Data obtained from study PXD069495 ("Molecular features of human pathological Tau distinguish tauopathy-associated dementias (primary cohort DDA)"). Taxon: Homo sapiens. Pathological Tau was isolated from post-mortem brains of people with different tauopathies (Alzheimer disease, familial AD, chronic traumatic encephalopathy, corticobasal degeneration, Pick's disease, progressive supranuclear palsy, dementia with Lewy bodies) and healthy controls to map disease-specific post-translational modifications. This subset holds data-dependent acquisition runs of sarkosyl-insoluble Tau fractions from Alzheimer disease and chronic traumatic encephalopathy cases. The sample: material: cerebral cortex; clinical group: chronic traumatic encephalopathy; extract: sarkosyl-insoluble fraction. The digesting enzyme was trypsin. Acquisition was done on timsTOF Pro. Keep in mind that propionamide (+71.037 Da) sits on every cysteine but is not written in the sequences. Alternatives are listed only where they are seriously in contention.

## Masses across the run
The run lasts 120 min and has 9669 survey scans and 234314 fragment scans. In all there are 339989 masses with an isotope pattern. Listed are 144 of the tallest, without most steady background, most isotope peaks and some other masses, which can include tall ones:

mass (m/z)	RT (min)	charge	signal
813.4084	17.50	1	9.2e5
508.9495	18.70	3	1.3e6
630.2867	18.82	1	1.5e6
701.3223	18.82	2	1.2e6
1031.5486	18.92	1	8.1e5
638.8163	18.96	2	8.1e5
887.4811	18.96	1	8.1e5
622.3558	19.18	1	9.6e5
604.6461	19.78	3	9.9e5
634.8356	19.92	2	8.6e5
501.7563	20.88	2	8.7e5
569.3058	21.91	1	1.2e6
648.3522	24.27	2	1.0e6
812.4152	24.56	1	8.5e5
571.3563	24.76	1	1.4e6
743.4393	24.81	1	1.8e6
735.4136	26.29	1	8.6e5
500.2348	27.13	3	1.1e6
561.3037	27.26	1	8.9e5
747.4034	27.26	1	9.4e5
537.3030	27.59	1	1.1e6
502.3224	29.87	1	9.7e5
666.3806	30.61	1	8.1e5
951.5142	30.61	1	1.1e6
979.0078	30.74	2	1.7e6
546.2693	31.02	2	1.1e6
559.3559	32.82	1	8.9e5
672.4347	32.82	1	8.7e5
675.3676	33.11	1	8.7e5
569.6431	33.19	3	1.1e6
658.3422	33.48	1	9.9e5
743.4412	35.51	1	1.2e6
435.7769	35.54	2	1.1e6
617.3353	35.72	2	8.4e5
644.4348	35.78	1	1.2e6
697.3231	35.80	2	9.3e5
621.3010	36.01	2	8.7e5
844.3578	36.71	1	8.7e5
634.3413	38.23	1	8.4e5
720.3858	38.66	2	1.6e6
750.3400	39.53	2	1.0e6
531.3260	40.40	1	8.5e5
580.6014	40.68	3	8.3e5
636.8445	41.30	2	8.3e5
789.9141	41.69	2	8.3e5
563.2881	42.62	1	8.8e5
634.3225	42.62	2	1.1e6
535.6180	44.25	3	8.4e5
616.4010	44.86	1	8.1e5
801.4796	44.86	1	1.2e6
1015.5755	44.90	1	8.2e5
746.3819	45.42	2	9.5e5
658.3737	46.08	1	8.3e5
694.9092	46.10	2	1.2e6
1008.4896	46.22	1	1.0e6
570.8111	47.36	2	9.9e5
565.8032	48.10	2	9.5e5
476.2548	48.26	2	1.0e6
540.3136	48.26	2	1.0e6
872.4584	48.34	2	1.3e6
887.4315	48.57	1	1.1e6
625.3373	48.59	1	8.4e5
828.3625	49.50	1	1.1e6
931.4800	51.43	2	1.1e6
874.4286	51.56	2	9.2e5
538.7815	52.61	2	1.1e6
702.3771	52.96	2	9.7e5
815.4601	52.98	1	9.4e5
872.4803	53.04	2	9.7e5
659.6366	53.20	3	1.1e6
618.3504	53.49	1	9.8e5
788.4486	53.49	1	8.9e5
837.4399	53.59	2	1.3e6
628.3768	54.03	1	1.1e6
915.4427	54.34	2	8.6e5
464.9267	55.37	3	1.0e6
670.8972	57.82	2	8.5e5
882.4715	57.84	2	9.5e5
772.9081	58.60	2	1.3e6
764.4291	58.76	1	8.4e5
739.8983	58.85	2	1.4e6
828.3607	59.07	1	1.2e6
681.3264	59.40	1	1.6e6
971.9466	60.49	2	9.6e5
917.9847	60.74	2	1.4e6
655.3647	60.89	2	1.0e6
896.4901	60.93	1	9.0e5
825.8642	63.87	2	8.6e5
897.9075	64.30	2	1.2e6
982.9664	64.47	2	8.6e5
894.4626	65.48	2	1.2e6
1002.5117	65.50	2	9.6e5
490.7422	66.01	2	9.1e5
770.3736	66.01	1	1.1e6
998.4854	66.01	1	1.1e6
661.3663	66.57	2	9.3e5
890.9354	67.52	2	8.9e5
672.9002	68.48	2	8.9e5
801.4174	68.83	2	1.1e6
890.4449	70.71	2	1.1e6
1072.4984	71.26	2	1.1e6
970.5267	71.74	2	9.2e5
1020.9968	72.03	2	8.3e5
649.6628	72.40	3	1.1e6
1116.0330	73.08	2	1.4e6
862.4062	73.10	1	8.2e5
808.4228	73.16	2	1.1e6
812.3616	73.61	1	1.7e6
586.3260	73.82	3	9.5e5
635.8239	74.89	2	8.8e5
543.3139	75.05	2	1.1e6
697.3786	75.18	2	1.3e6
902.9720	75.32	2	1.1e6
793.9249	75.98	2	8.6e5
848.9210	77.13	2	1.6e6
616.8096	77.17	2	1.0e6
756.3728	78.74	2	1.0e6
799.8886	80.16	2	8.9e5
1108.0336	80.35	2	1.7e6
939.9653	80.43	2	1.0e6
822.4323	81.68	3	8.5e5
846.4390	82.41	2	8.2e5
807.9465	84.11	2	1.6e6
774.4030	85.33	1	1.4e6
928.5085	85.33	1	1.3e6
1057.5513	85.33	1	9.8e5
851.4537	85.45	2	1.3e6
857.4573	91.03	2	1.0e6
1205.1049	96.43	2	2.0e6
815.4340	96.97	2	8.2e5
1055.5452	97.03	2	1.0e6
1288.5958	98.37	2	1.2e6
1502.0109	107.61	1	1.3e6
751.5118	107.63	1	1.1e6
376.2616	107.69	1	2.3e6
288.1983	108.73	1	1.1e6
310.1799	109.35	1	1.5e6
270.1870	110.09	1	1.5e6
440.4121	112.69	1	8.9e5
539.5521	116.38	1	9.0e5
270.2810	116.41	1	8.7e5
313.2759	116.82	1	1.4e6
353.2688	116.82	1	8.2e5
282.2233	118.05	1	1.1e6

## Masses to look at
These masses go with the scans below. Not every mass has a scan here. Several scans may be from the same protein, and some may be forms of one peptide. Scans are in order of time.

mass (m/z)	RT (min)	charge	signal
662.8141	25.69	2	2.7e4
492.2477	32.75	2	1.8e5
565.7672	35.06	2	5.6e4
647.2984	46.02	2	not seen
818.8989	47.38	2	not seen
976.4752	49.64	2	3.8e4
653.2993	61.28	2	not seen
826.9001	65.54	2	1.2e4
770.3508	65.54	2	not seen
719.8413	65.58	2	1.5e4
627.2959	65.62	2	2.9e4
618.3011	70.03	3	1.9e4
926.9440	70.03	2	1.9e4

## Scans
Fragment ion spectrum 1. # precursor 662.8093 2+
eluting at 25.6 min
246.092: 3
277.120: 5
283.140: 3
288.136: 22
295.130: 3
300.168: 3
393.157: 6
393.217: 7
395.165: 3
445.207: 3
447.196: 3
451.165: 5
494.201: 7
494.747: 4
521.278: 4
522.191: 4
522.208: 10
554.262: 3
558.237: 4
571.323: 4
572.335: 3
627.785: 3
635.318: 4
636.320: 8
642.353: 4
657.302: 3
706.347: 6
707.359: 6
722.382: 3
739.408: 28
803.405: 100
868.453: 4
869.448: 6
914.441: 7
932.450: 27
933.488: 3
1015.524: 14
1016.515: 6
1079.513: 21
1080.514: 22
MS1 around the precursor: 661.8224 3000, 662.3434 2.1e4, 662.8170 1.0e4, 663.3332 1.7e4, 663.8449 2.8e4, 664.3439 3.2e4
Peptide call: ACFEPANQM[Oxidation]VK [firm, 99%]
Protein: Tubulin alpha-1A chain (TUBA1A, Q71U36) (or a close relative)
Marked peaks:
246.092: 3 b2
277.120: 5 int(FE)
283.140: 3 int(PAN)
288.136: 22 unknown
295.130: 3 unknown
300.168: 3 unknown
393.157: 6 b3
393.217: 7 y3
395.165: 3 unknown
445.207: 3 int(FEPA)
447.196: 3 unknown
451.165: 5 int(CFE)
494.201: 7 unknown
494.747: 4 unknown
521.278: 4 y4
522.191: 4 unknown
522.208: 10 b4
554.262: 3 unknown
558.237: 4 int(PANQM[Oxidation])
571.323: 4 y5-64
572.335: 3 unknown
627.785: 3 unknown
635.318: 4 y5
636.320: 8 unknown
642.353: 4 y6-64
657.302: 3 int(PANQM[Oxidation]V)
706.347: 6 y6
707.359: 6 unknown
722.382: 3 unknown
739.408: 28 y7-64
803.405: 100 y7
868.453: 4 y8-64
869.448: 6 unknown
914.441: 7 y8-18
932.450: 27 y8
933.488: 3 unknown
1015.524: 14 y9-64
1016.515: 6 unknown
1079.513: 21 y9
1080.514: 22 y9 13C

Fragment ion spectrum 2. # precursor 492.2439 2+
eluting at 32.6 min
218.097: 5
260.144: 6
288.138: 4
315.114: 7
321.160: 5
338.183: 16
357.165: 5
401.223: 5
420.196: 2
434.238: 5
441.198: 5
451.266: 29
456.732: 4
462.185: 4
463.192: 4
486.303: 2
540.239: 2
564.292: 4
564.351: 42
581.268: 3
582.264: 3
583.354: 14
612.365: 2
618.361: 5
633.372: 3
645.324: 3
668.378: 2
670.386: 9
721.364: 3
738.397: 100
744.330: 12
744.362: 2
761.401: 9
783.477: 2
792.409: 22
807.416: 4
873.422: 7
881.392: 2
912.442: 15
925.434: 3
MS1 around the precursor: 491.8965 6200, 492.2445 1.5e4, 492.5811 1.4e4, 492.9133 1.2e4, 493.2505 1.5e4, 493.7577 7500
Peptide call: ACCLLYR [firm, 99%]
Protein: Tubulin alpha-1A chain (TUBA1A, Q71U36) (or a close relative)
Marked peaks:
218.097: 5 a2
260.144: 6 int(CL-28)
288.138: 4 int(CL)
315.114: 7 unknown
321.160: 5 y2-17
338.183: 16 y2
357.165: 5 unknown
401.223: 5 int(CLL)
420.196: 2 unknown
434.238: 5 y3-17
441.198: 5 unknown
451.266: 29 y3
456.732: 4 unknown
462.185: 4 int(CCL)
463.192: 4 unknown
486.303: 2 unknown
540.239: 2 unknown
564.292: 4 unknown
564.351: 42 y4
581.268: 3 unknown
582.264: 3 unknown
583.354: 14 unknown
612.365: 2 unknown
618.361: 5 unknown
633.372: 3 unknown
645.324: 3 unknown
668.378: 2 unknown
670.386: 9 unknown
721.364: 3 y5-17
738.397: 100 y5
744.330: 12 unknown
744.362: 2 unknown
761.401: 9 unknown
783.477: 2 unknown
792.409: 22 unknown
807.416: 4 unknown
873.422: 7 unknown
881.392: 2 unknown
912.442: 15 y6
925.434: 3 unknown

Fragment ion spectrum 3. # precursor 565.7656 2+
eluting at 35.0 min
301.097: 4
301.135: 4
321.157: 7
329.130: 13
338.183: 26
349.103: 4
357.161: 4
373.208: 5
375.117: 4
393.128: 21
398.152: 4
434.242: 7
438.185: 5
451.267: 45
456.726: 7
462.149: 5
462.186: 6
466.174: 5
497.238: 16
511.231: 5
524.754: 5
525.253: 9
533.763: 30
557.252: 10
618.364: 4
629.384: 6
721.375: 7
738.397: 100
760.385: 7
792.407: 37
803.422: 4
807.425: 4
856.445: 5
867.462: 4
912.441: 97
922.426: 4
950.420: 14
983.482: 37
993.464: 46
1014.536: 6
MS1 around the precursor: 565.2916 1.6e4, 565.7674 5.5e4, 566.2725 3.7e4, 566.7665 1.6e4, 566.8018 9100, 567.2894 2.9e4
Compared with scan 2, the neutral mass is about 147.04 Da heavier. Shared peaks include scan 2's y2, y3, y5 and y6.
Peptide call: M[Oxidation]ACCLLYR [firm, 99%]
Protein: Tubulin alpha-1A chain (TUBA1A, Q71U36) (or a close relative)
Marked peaks:
301.097: 4 unknown
301.135: 4 unknown
321.157: 7 y2-17
329.130: 13 b3-64
338.183: 26 y2
349.103: 4 int(CC)
357.161: 4 unknown
373.208: 5 unknown
375.117: 4 b3-18
393.128: 21 b3
398.152: 4 unknown
434.242: 7 y3-17
438.185: 5 unknown
451.267: 45 y3
456.726: 7 y6^2
462.149: 5 unknown
462.186: 6 int(CCL)
466.174: 5 unknown
497.238: 16 unknown
511.231: 5 unknown
524.754: 5 unknown
525.253: 9 unknown
533.763: 30 prec-64^2
557.252: 10 prec-17^2
618.364: 4 unknown
629.384: 6 unknown
721.375: 7 y5-17
738.397: 100 y5
760.385: 7 unknown
792.407: 37 unknown
803.422: 4 unknown
807.425: 4 unknown
856.445: 5 unknown
867.462: 4 unknown
912.441: 97 y6
922.426: 4 unknown
950.420: 14 unknown
983.482: 37 y7
993.464: 46 unknown
1014.536: 6 unknown

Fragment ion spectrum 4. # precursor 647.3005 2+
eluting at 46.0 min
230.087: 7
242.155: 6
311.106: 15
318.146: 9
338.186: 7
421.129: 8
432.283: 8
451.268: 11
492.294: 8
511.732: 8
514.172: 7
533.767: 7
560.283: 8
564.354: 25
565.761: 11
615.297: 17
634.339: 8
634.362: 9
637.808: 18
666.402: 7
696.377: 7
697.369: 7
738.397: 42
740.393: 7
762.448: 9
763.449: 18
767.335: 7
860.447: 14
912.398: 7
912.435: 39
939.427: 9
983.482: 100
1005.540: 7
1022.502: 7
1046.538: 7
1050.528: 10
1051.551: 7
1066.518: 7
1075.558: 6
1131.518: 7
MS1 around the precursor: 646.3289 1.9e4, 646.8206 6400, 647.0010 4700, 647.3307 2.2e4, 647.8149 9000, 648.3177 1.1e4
Compared with scan 3, this peptide measures about 163.07 Da heavier. The peaks in common include that scan's y2, y3, y5, y6 and y7.
Peptide call: YM[Oxidation]ACCLLYR [firm, 99%]
Protein: Tubulin alpha-1A chain (TUBA1A, Q71U36) (or a close relative)
Marked peaks:
230.087: 7 unknown
242.155: 6 unknown
311.106: 15 b2
318.146: 9 b3-64
338.186: 7 y2
421.129: 8 unknown
432.283: 8 unknown
451.268: 11 y3
492.294: 8 unknown
511.732: 8 unknown
514.172: 7 unknown
533.767: 7 y8-64^2
560.283: 8 unknown
564.354: 25 y4
565.761: 11 y8^2
615.297: 17 prec-64^2
634.339: 8 unknown
634.362: 9 unknown
637.808: 18 unknown
666.402: 7 unknown
696.377: 7 unknown
697.369: 7 unknown
738.397: 42 y5
740.393: 7 unknown
762.448: 9 unknown
763.449: 18 unknown
767.335: 7 unknown
860.447: 14 unknown
912.398: 7 unknown
912.435: 39 y6
939.427: 9 unknown
983.482: 100 y7
1005.540: 7 unknown
1022.502: 7 unknown
1046.538: 7 unknown
1050.528: 10 unknown
1051.551: 7 unknown
1066.518: 7 y8-64
1075.558: 6 unknown
1131.518: 7 unknown

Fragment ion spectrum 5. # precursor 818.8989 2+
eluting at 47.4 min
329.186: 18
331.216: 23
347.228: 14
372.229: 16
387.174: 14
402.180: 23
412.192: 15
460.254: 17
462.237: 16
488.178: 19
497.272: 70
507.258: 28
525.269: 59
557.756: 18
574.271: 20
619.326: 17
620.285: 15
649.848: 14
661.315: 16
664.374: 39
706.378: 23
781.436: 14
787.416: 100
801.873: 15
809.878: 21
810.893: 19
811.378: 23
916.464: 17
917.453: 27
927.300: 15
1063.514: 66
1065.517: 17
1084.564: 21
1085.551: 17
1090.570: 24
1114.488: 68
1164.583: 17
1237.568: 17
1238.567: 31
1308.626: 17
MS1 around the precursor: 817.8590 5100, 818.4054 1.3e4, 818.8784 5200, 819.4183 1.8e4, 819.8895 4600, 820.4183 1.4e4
Peptide call: ITNACFEPANQMVK [good, 90%]
Protein: Tubulin alpha-1A chain (TUBA1A, Q71U36) (or a close relative)
Marked peaks:
329.186: 18 b3
331.216: 23 unknown
347.228: 14 unknown
372.229: 16 unknown
387.174: 14 unknown
402.180: 23 unknown
412.192: 15 unknown
460.254: 17 unknown
462.237: 16 unknown
488.178: 19 unknown
497.272: 70 unknown
507.258: 28 unknown
525.269: 59 unknown
557.756: 18 unknown
574.271: 20 b5
619.326: 17 y5
620.285: 15 unknown
649.848: 14 unknown
661.315: 16 unknown
664.374: 39 unknown
706.378: 23 unknown
781.436: 14 unknown
787.416: 100 y7
801.873: 15 unknown
809.878: 21 prec-18^2
810.893: 19 unknown
811.378: 23 unknown
916.464: 17 y8
917.453: 27 unknown
927.300: 15 unknown
1063.514: 66 y9
1065.517: 17 unknown
1084.564: 21 unknown
1085.551: 17 unknown
1090.570: 24 unknown
1114.488: 68 b10-18
1164.583: 17 unknown
1237.568: 17 y10
1238.567: 31 unknown
1308.626: 17 y11

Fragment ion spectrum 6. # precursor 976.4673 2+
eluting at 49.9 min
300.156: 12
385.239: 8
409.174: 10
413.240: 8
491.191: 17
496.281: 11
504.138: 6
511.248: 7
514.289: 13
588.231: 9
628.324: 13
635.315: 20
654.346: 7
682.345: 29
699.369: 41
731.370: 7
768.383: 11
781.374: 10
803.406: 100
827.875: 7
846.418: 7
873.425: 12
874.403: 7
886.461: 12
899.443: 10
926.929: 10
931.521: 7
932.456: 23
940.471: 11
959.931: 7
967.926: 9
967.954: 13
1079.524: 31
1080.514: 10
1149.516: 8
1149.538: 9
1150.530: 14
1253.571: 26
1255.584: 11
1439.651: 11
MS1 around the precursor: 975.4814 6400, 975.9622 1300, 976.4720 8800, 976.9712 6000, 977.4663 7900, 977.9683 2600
Relative to scan 1, this peptide measures about 627.32 Da heavier. The peaks in common include scan 1's y5, y7, y8 and y9. Shifted by that mass: that scan's b2 to 873.425 (b8 here), b4 to 1149.516 (b10 here).
Peptide call: VAEITNACFEPANQM[Oxidation]VK [good, 95%]
Protein: Tubulin alpha-1A chain (TUBA1A, Q71U36) (or a close relative)
Marked peaks:
300.156: 12 b3
385.239: 8 unknown
409.174: 10 unknown
413.240: 8 b4
491.191: 17 unknown
496.281: 11 b5-18
504.138: 6 unknown
511.248: 7 unknown
514.289: 13 b5
588.231: 9 unknown
628.324: 13 b6
635.315: 20 y5
654.346: 7 unknown
682.345: 29 b7-17
699.369: 41 b7
731.370: 7 unknown
768.383: 11 unknown
781.374: 10 unknown
803.406: 100 y7
827.875: 7 unknown
846.418: 7 unknown
873.425: 12 b8
874.403: 7 unknown
886.461: 12 unknown
899.443: 10 unknown
926.929: 10 y16^2
931.521: 7 unknown
932.456: 23 y8
940.471: 11 unknown
959.931: 7 unknown
967.926: 9 unknown
967.954: 13 prec-17^2
1079.524: 31 y9
1080.514: 10 unknown
1149.516: 8 b10
1149.538: 9 unknown
1150.530: 14 unknown
1253.571: 26 y10
1255.584: 11 unknown
1439.651: 11 unknown

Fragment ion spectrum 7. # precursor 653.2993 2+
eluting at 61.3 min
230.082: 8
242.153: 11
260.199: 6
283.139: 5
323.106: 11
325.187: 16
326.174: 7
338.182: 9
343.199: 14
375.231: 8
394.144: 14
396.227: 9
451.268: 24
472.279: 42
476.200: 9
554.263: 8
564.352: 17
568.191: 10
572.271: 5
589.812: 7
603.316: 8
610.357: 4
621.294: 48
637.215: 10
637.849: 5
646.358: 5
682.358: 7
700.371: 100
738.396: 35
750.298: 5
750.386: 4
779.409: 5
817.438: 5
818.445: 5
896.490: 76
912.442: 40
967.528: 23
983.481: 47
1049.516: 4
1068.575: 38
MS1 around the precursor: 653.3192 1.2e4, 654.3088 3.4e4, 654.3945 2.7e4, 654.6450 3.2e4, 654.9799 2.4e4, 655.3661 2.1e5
Against scan 4, the neutral mass is about 12.00 Da heavier. Recurring here: that scan's y2, y3, y4, y5, y6 and y7. Moved by the same mass: scan 4's b2 to 323.106.
Peptide call: [Formyl]-YMACCLLYR [good, 85%]
Protein: Tubulin alpha-1A chain (TUBA1A, Q71U36) (or a close relative)
Marked peaks:
230.082: 8 unknown
242.153: 11 unknown
260.199: 6 unknown
283.139: 5 unknown
323.106: 11 b2
325.187: 16 unknown
326.174: 7 unknown
338.182: 9 y2
343.199: 14 unknown
375.231: 8 unknown
394.144: 14 b3
396.227: 9 unknown
451.268: 24 y3
472.279: 42 unknown
476.200: 9 unknown
554.263: 8 unknown
564.352: 17 y4
568.191: 10 b4
572.271: 5 unknown
589.812: 7 unknown
603.316: 8 unknown
610.357: 4 unknown
621.294: 48 unknown
637.215: 10 unknown
637.849: 5 unknown
646.358: 5 unknown
682.358: 7 unknown
700.371: 100 unknown
738.396: 35 y5
750.298: 5 unknown
750.386: 4 unknown
779.409: 5 unknown
817.438: 5 unknown
818.445: 5 unknown
896.490: 76 unknown
912.442: 40 y6
967.528: 23 unknown
983.481: 47 y7
1049.516: 4 unknown
1068.575: 38 unknown

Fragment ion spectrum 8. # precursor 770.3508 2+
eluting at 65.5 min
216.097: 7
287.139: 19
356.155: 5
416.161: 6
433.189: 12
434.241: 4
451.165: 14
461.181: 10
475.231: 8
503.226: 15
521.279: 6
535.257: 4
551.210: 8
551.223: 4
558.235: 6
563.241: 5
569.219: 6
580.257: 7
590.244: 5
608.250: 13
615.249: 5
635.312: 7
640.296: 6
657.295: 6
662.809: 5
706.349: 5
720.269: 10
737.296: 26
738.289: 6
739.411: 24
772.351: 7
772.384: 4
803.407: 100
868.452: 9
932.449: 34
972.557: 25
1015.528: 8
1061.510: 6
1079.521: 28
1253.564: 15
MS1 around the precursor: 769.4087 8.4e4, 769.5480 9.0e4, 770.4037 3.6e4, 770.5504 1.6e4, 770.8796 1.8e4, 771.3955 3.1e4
Relative to scan 1, the neutral mass is about 215.08 Da heavier. Recurring here: scan 1's y4, y5, y6, y7, y8 and y9. Shifted by that mass: scan 1's b2 to 461.181 (b4 here), b3 to 608.250 (b5 here), b4 to 737.296 (b6 here).
Peptide call: TNACFEPANQM[Oxidation]VK [firm, 99%]
Protein: Tubulin alpha-1A chain (TUBA1A, Q71U36) (or a close relative)
Marked peaks:
216.097: 7 b2
287.139: 19 b3
356.155: 5 unknown
416.161: 6 unknown
433.189: 12 a4
434.241: 4 unknown
451.165: 14 int(CFE)
461.181: 10 b4
475.231: 8 unknown
503.226: 15 unknown
521.279: 6 y4
535.257: 4 unknown
551.210: 8 unknown
551.223: 4 unknown
558.235: 6 int(PANQM[Oxidation])
563.241: 5 unknown
569.219: 6 unknown
580.257: 7 a5
590.244: 5 b5-18
608.250: 13 b5
615.249: 5 unknown
635.312: 7 y5
640.296: 6 unknown
657.295: 6 unknown
662.809: 5 y11^2
706.349: 5 y6
720.269: 10 b6-17
737.296: 26 b6
738.289: 6 unknown
739.411: 24 y7-64
772.351: 7 unknown
772.384: 4 unknown
803.407: 100 y7
868.452: 9 y8-64
932.449: 34 y8
972.557: 25 unknown
1015.528: 8 unknown
1061.510: 6 y9-18
1079.521: 28 y9
1253.564: 15 y10

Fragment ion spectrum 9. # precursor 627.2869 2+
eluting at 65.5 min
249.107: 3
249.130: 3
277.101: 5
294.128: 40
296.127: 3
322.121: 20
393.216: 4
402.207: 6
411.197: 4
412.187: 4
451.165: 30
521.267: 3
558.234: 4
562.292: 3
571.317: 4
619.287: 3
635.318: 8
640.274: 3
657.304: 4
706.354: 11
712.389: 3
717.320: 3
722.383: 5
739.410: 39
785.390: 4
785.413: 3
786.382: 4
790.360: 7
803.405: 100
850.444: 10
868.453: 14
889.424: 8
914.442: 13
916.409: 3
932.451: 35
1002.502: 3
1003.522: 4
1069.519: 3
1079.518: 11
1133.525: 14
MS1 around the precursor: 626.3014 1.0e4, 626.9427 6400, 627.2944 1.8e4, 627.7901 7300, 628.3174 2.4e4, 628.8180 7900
Relative to scan 1, the neutral mass is about 71.04 Da lighter. Recurring here: scan 1's y3, y5, y6, y7, y8 and y9. Moved by the same mass: scan 1's b3 to 322.121 (b2 here), b4 to 451.165 (b3 here).
Peptide call: CFEPANQM[Oxidation]VK [firm, 99%]
Protein: Tubulin alpha-1A chain (TUBA1A, Q71U36) (or a close relative)
Marked peaks:
249.107: 3 unknown
249.130: 3 unknown
277.101: 5 unknown
294.128: 40 a2
296.127: 3 unknown
322.121: 20 b2
393.216: 4 y3
402.207: 6 y7^2
411.197: 4 int(PANQ)
412.187: 4 unknown
451.165: 30 b3
521.267: 3 unknown
558.234: 4 int(PANQM[Oxidation])
562.292: 3 unknown
571.317: 4 y5-64
619.287: 3 unknown
635.318: 8 y5
640.274: 3 unknown
657.304: 4 int(PANQM[Oxidation]V)
706.354: 11 y6
712.389: 3 unknown
717.320: 3 unknown
722.383: 5 unknown
739.410: 39 y7-64
785.390: 4 unknown
785.413: 3 unknown
786.382: 4 y7-17
790.360: 7 unknown
803.405: 100 y7
850.444: 10 unknown
868.453: 14 y8-64
889.424: 8 unknown
914.442: 13 y8-18
916.409: 3 unknown
932.451: 35 y8
1002.502: 3 unknown
1003.522: 4 unknown
1069.519: 3 unknown
1079.518: 11 y9
1133.525: 14 unknown

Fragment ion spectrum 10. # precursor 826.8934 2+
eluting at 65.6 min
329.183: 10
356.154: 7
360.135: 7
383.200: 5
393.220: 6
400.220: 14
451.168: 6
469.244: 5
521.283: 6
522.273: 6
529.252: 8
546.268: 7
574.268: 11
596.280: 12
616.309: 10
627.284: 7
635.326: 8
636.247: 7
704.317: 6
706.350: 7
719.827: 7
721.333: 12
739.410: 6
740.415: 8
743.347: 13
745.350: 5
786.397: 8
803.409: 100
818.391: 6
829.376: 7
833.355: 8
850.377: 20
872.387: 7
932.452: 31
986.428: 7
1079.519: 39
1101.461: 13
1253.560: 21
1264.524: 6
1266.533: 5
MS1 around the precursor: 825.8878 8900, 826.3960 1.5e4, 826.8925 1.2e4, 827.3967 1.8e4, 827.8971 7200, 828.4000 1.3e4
Compared with scan 5, the neutral mass is about 15.99 Da heavier. Recurring here: that scan's b3 and b5. Moved by the same mass: scan 5's y5 to 635.326, y7 to 803.409, y8 to 932.452, y9 to 1079.519, y10 to 1253.560.
Peptide call: ITNACFEPANQM[Oxidation]VK [firm, 99%]
Protein: Tubulin alpha-1A chain (TUBA1A, Q71U36) (or a close relative)
Marked peaks:
329.183: 10 b3
356.154: 7 unknown
360.135: 7 int(NAC)
383.200: 5 b4-17
393.220: 6 y3
400.220: 14 b4
451.168: 6 int(CFE)
469.244: 5 unknown
521.283: 6 y4
522.273: 6 unknown
529.252: 8 unknown
546.268: 7 a5
574.268: 11 b5
596.280: 12 unknown
616.309: 10 unknown
627.284: 7 y10^2
635.326: 8 y5
636.247: 7 unknown
704.317: 6 b6-17
706.350: 7 y6
719.827: 7 y12^2
721.333: 12 b6
739.410: 6 y7-64
740.415: 8 unknown
743.347: 13 unknown
745.350: 5 unknown
786.397: 8 unknown
803.409: 100 y7
818.391: 6 prec-17^2
829.376: 7 unknown
833.355: 8 b7-17
850.377: 20 b7
872.387: 7 unknown
932.452: 31 y8
986.428: 7 unknown
1079.519: 39 y9
1101.461: 13 unknown
1253.560: 21 y10
1264.524: 6 unknown
1266.533: 5 unknown

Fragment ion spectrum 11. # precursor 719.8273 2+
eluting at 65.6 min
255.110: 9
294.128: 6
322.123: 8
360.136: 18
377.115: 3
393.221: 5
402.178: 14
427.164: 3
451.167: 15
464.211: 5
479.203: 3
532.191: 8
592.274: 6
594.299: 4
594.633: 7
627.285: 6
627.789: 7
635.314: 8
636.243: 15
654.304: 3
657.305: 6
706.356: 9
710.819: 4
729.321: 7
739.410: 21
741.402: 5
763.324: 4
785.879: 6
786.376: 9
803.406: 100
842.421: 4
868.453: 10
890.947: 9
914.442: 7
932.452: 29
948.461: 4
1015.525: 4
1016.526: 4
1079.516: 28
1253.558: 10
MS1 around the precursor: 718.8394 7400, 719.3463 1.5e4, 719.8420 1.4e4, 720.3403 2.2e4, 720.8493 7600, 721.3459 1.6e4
Relative to scan 8, this peptide measures about 101.05 Da lighter. Recurring here: scan 8's y5, y6, y7, y8, y9 and y10. Moved by the same mass: that scan's b4 to 360.136 (b3 here), b6 to 636.243 (b5 here).
Peptide call: NACFEPANQM[Oxidation]VK [firm, 99%]
Protein: Tubulin alpha-1A chain (TUBA1A, Q71U36) (or a close relative)
Marked peaks:
255.110: 9 unknown
294.128: 6 int(CF-28)
322.123: 8 int(CF)
360.136: 18 b3
377.115: 3 unknown
393.221: 5 y3
402.178: 14 unknown
427.164: 3 unknown
451.167: 15 int(CFE)
464.211: 5 unknown
479.203: 3 unknown
532.191: 8 unknown
592.274: 6 unknown
594.299: 4 unknown
594.633: 7 unknown
627.285: 6 y10^2
627.789: 7 y10^2 13C
635.314: 8 y5
636.243: 15 b5
654.304: 3 y11-17^2
657.305: 6 int(PANQM[Oxidation]V)
706.356: 9 y6
710.819: 4 prec-18^2
729.321: 7 unknown
739.410: 21 y7-64
741.402: 5 unknown
763.324: 4 unknown
785.879: 6 unknown
786.376: 9 y7-17
803.406: 100 y7
842.421: 4 unknown
868.453: 10 y8-64
890.947: 9 unknown
914.442: 7 y8-18
932.452: 29 y8
948.461: 4 unknown
1015.525: 4 y9-64
1016.526: 4 y9-64 13C
1079.516: 28 y9
1253.558: 10 y10

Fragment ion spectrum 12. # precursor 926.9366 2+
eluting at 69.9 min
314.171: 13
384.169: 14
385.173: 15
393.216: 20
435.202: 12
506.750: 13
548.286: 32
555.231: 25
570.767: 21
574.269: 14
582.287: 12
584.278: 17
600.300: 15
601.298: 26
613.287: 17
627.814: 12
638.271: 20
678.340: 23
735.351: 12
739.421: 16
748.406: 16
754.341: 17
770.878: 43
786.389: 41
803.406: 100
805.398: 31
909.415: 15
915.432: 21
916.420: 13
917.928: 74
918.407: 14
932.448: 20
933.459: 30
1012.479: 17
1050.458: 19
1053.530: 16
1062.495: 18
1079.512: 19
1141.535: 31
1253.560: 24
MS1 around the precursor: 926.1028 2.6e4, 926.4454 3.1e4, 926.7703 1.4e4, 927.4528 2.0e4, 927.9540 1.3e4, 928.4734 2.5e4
Relative to scan 6, this peptide measures about 99.06 Da lighter. Recurring here: scan 6's y7, y8, y9 and y10. Shifted by that mass: that scan's b4 to 314.171 (b3 here), b7 to 600.300 (b6 here), b10 to 1050.458 (b9 here).
Peptide call: AEITNACFEPANQM[Oxidation]VK [good, 90%]
Protein: Tubulin alpha-1A chain (TUBA1A, Q71U36) (or a close relative)
Marked peaks:
314.171: 13 b3
384.169: 14 unknown
385.173: 15 unknown
393.216: 20 y3
435.202: 12 unknown
506.750: 13 unknown
548.286: 32 unknown
555.231: 25 unknown
570.767: 21 unknown
574.269: 14 unknown
582.287: 12 b6-18
584.278: 17 unknown
600.300: 15 b6
601.298: 26 unknown
613.287: 17 unknown
627.814: 12 unknown
638.271: 20 unknown
678.340: 23 unknown
735.351: 12 unknown
739.421: 16 unknown
748.406: 16 unknown
754.341: 17 unknown
770.878: 43 unknown
786.389: 41 y7-17
803.406: 100 y7
805.398: 31 unknown
909.415: 15 unknown
915.432: 21 y8-17
916.420: 13 unknown
917.928: 74 prec-18^2
918.407: 14 prec-17^2
932.448: 20 y8
933.459: 30 unknown
1012.479: 17 unknown
1050.458: 19 b9
1053.530: 16 unknown
1062.495: 18 y9-17
1079.512: 19 y9
1141.535: 31 unknown
1253.560: 24 y10

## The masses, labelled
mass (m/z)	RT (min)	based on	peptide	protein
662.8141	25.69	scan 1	ACFEPANQM[Oxidation]VK	TUBA1A (or a close relative)
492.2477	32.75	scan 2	ACCLLYR	TUBA1A (or a close relative)
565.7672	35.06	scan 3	M[Oxidation]ACCLLYR	TUBA1A (or a close relative)
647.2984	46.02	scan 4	YM[Oxidation]ACCLLYR	TUBA1A (or a close relative)
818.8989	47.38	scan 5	ITNACFEPANQMVK	TUBA1A (or a close relative)
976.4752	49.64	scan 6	VAEITNACFEPANQM[Oxidation]VK	TUBA1A (or a close relative)
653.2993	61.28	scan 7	[Formyl]-YMACCLLYR	TUBA1A (or a close relative)
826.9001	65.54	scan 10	ITNACFEPANQM[Oxidation]VK	TUBA1A (or a close relative)
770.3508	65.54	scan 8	TNACFEPANQM[Oxidation]VK	TUBA1A (or a close relative)
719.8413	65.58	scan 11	NACFEPANQM[Oxidation]VK	TUBA1A (or a close relative)
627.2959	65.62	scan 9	CFEPANQM[Oxidation]VK	TUBA1A (or a close relative)
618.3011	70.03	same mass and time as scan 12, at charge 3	AEITNACFEPANQM[Oxidation]VK	TUBA1A (or a close relative)
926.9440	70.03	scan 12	AEITNACFEPANQM[Oxidation]VK	TUBA1A (or a close relative)

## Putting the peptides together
- Scans 1, 2, 3, 4, 5, 6, 7, 8, 9, 10, 11 and 12: 10 peptides of Tubulin alpha-1A chain (TUBA1A, Q71U36). These scans cover residues 288-304 and 312-320 of its 451 residues. Each could also come from a close relative.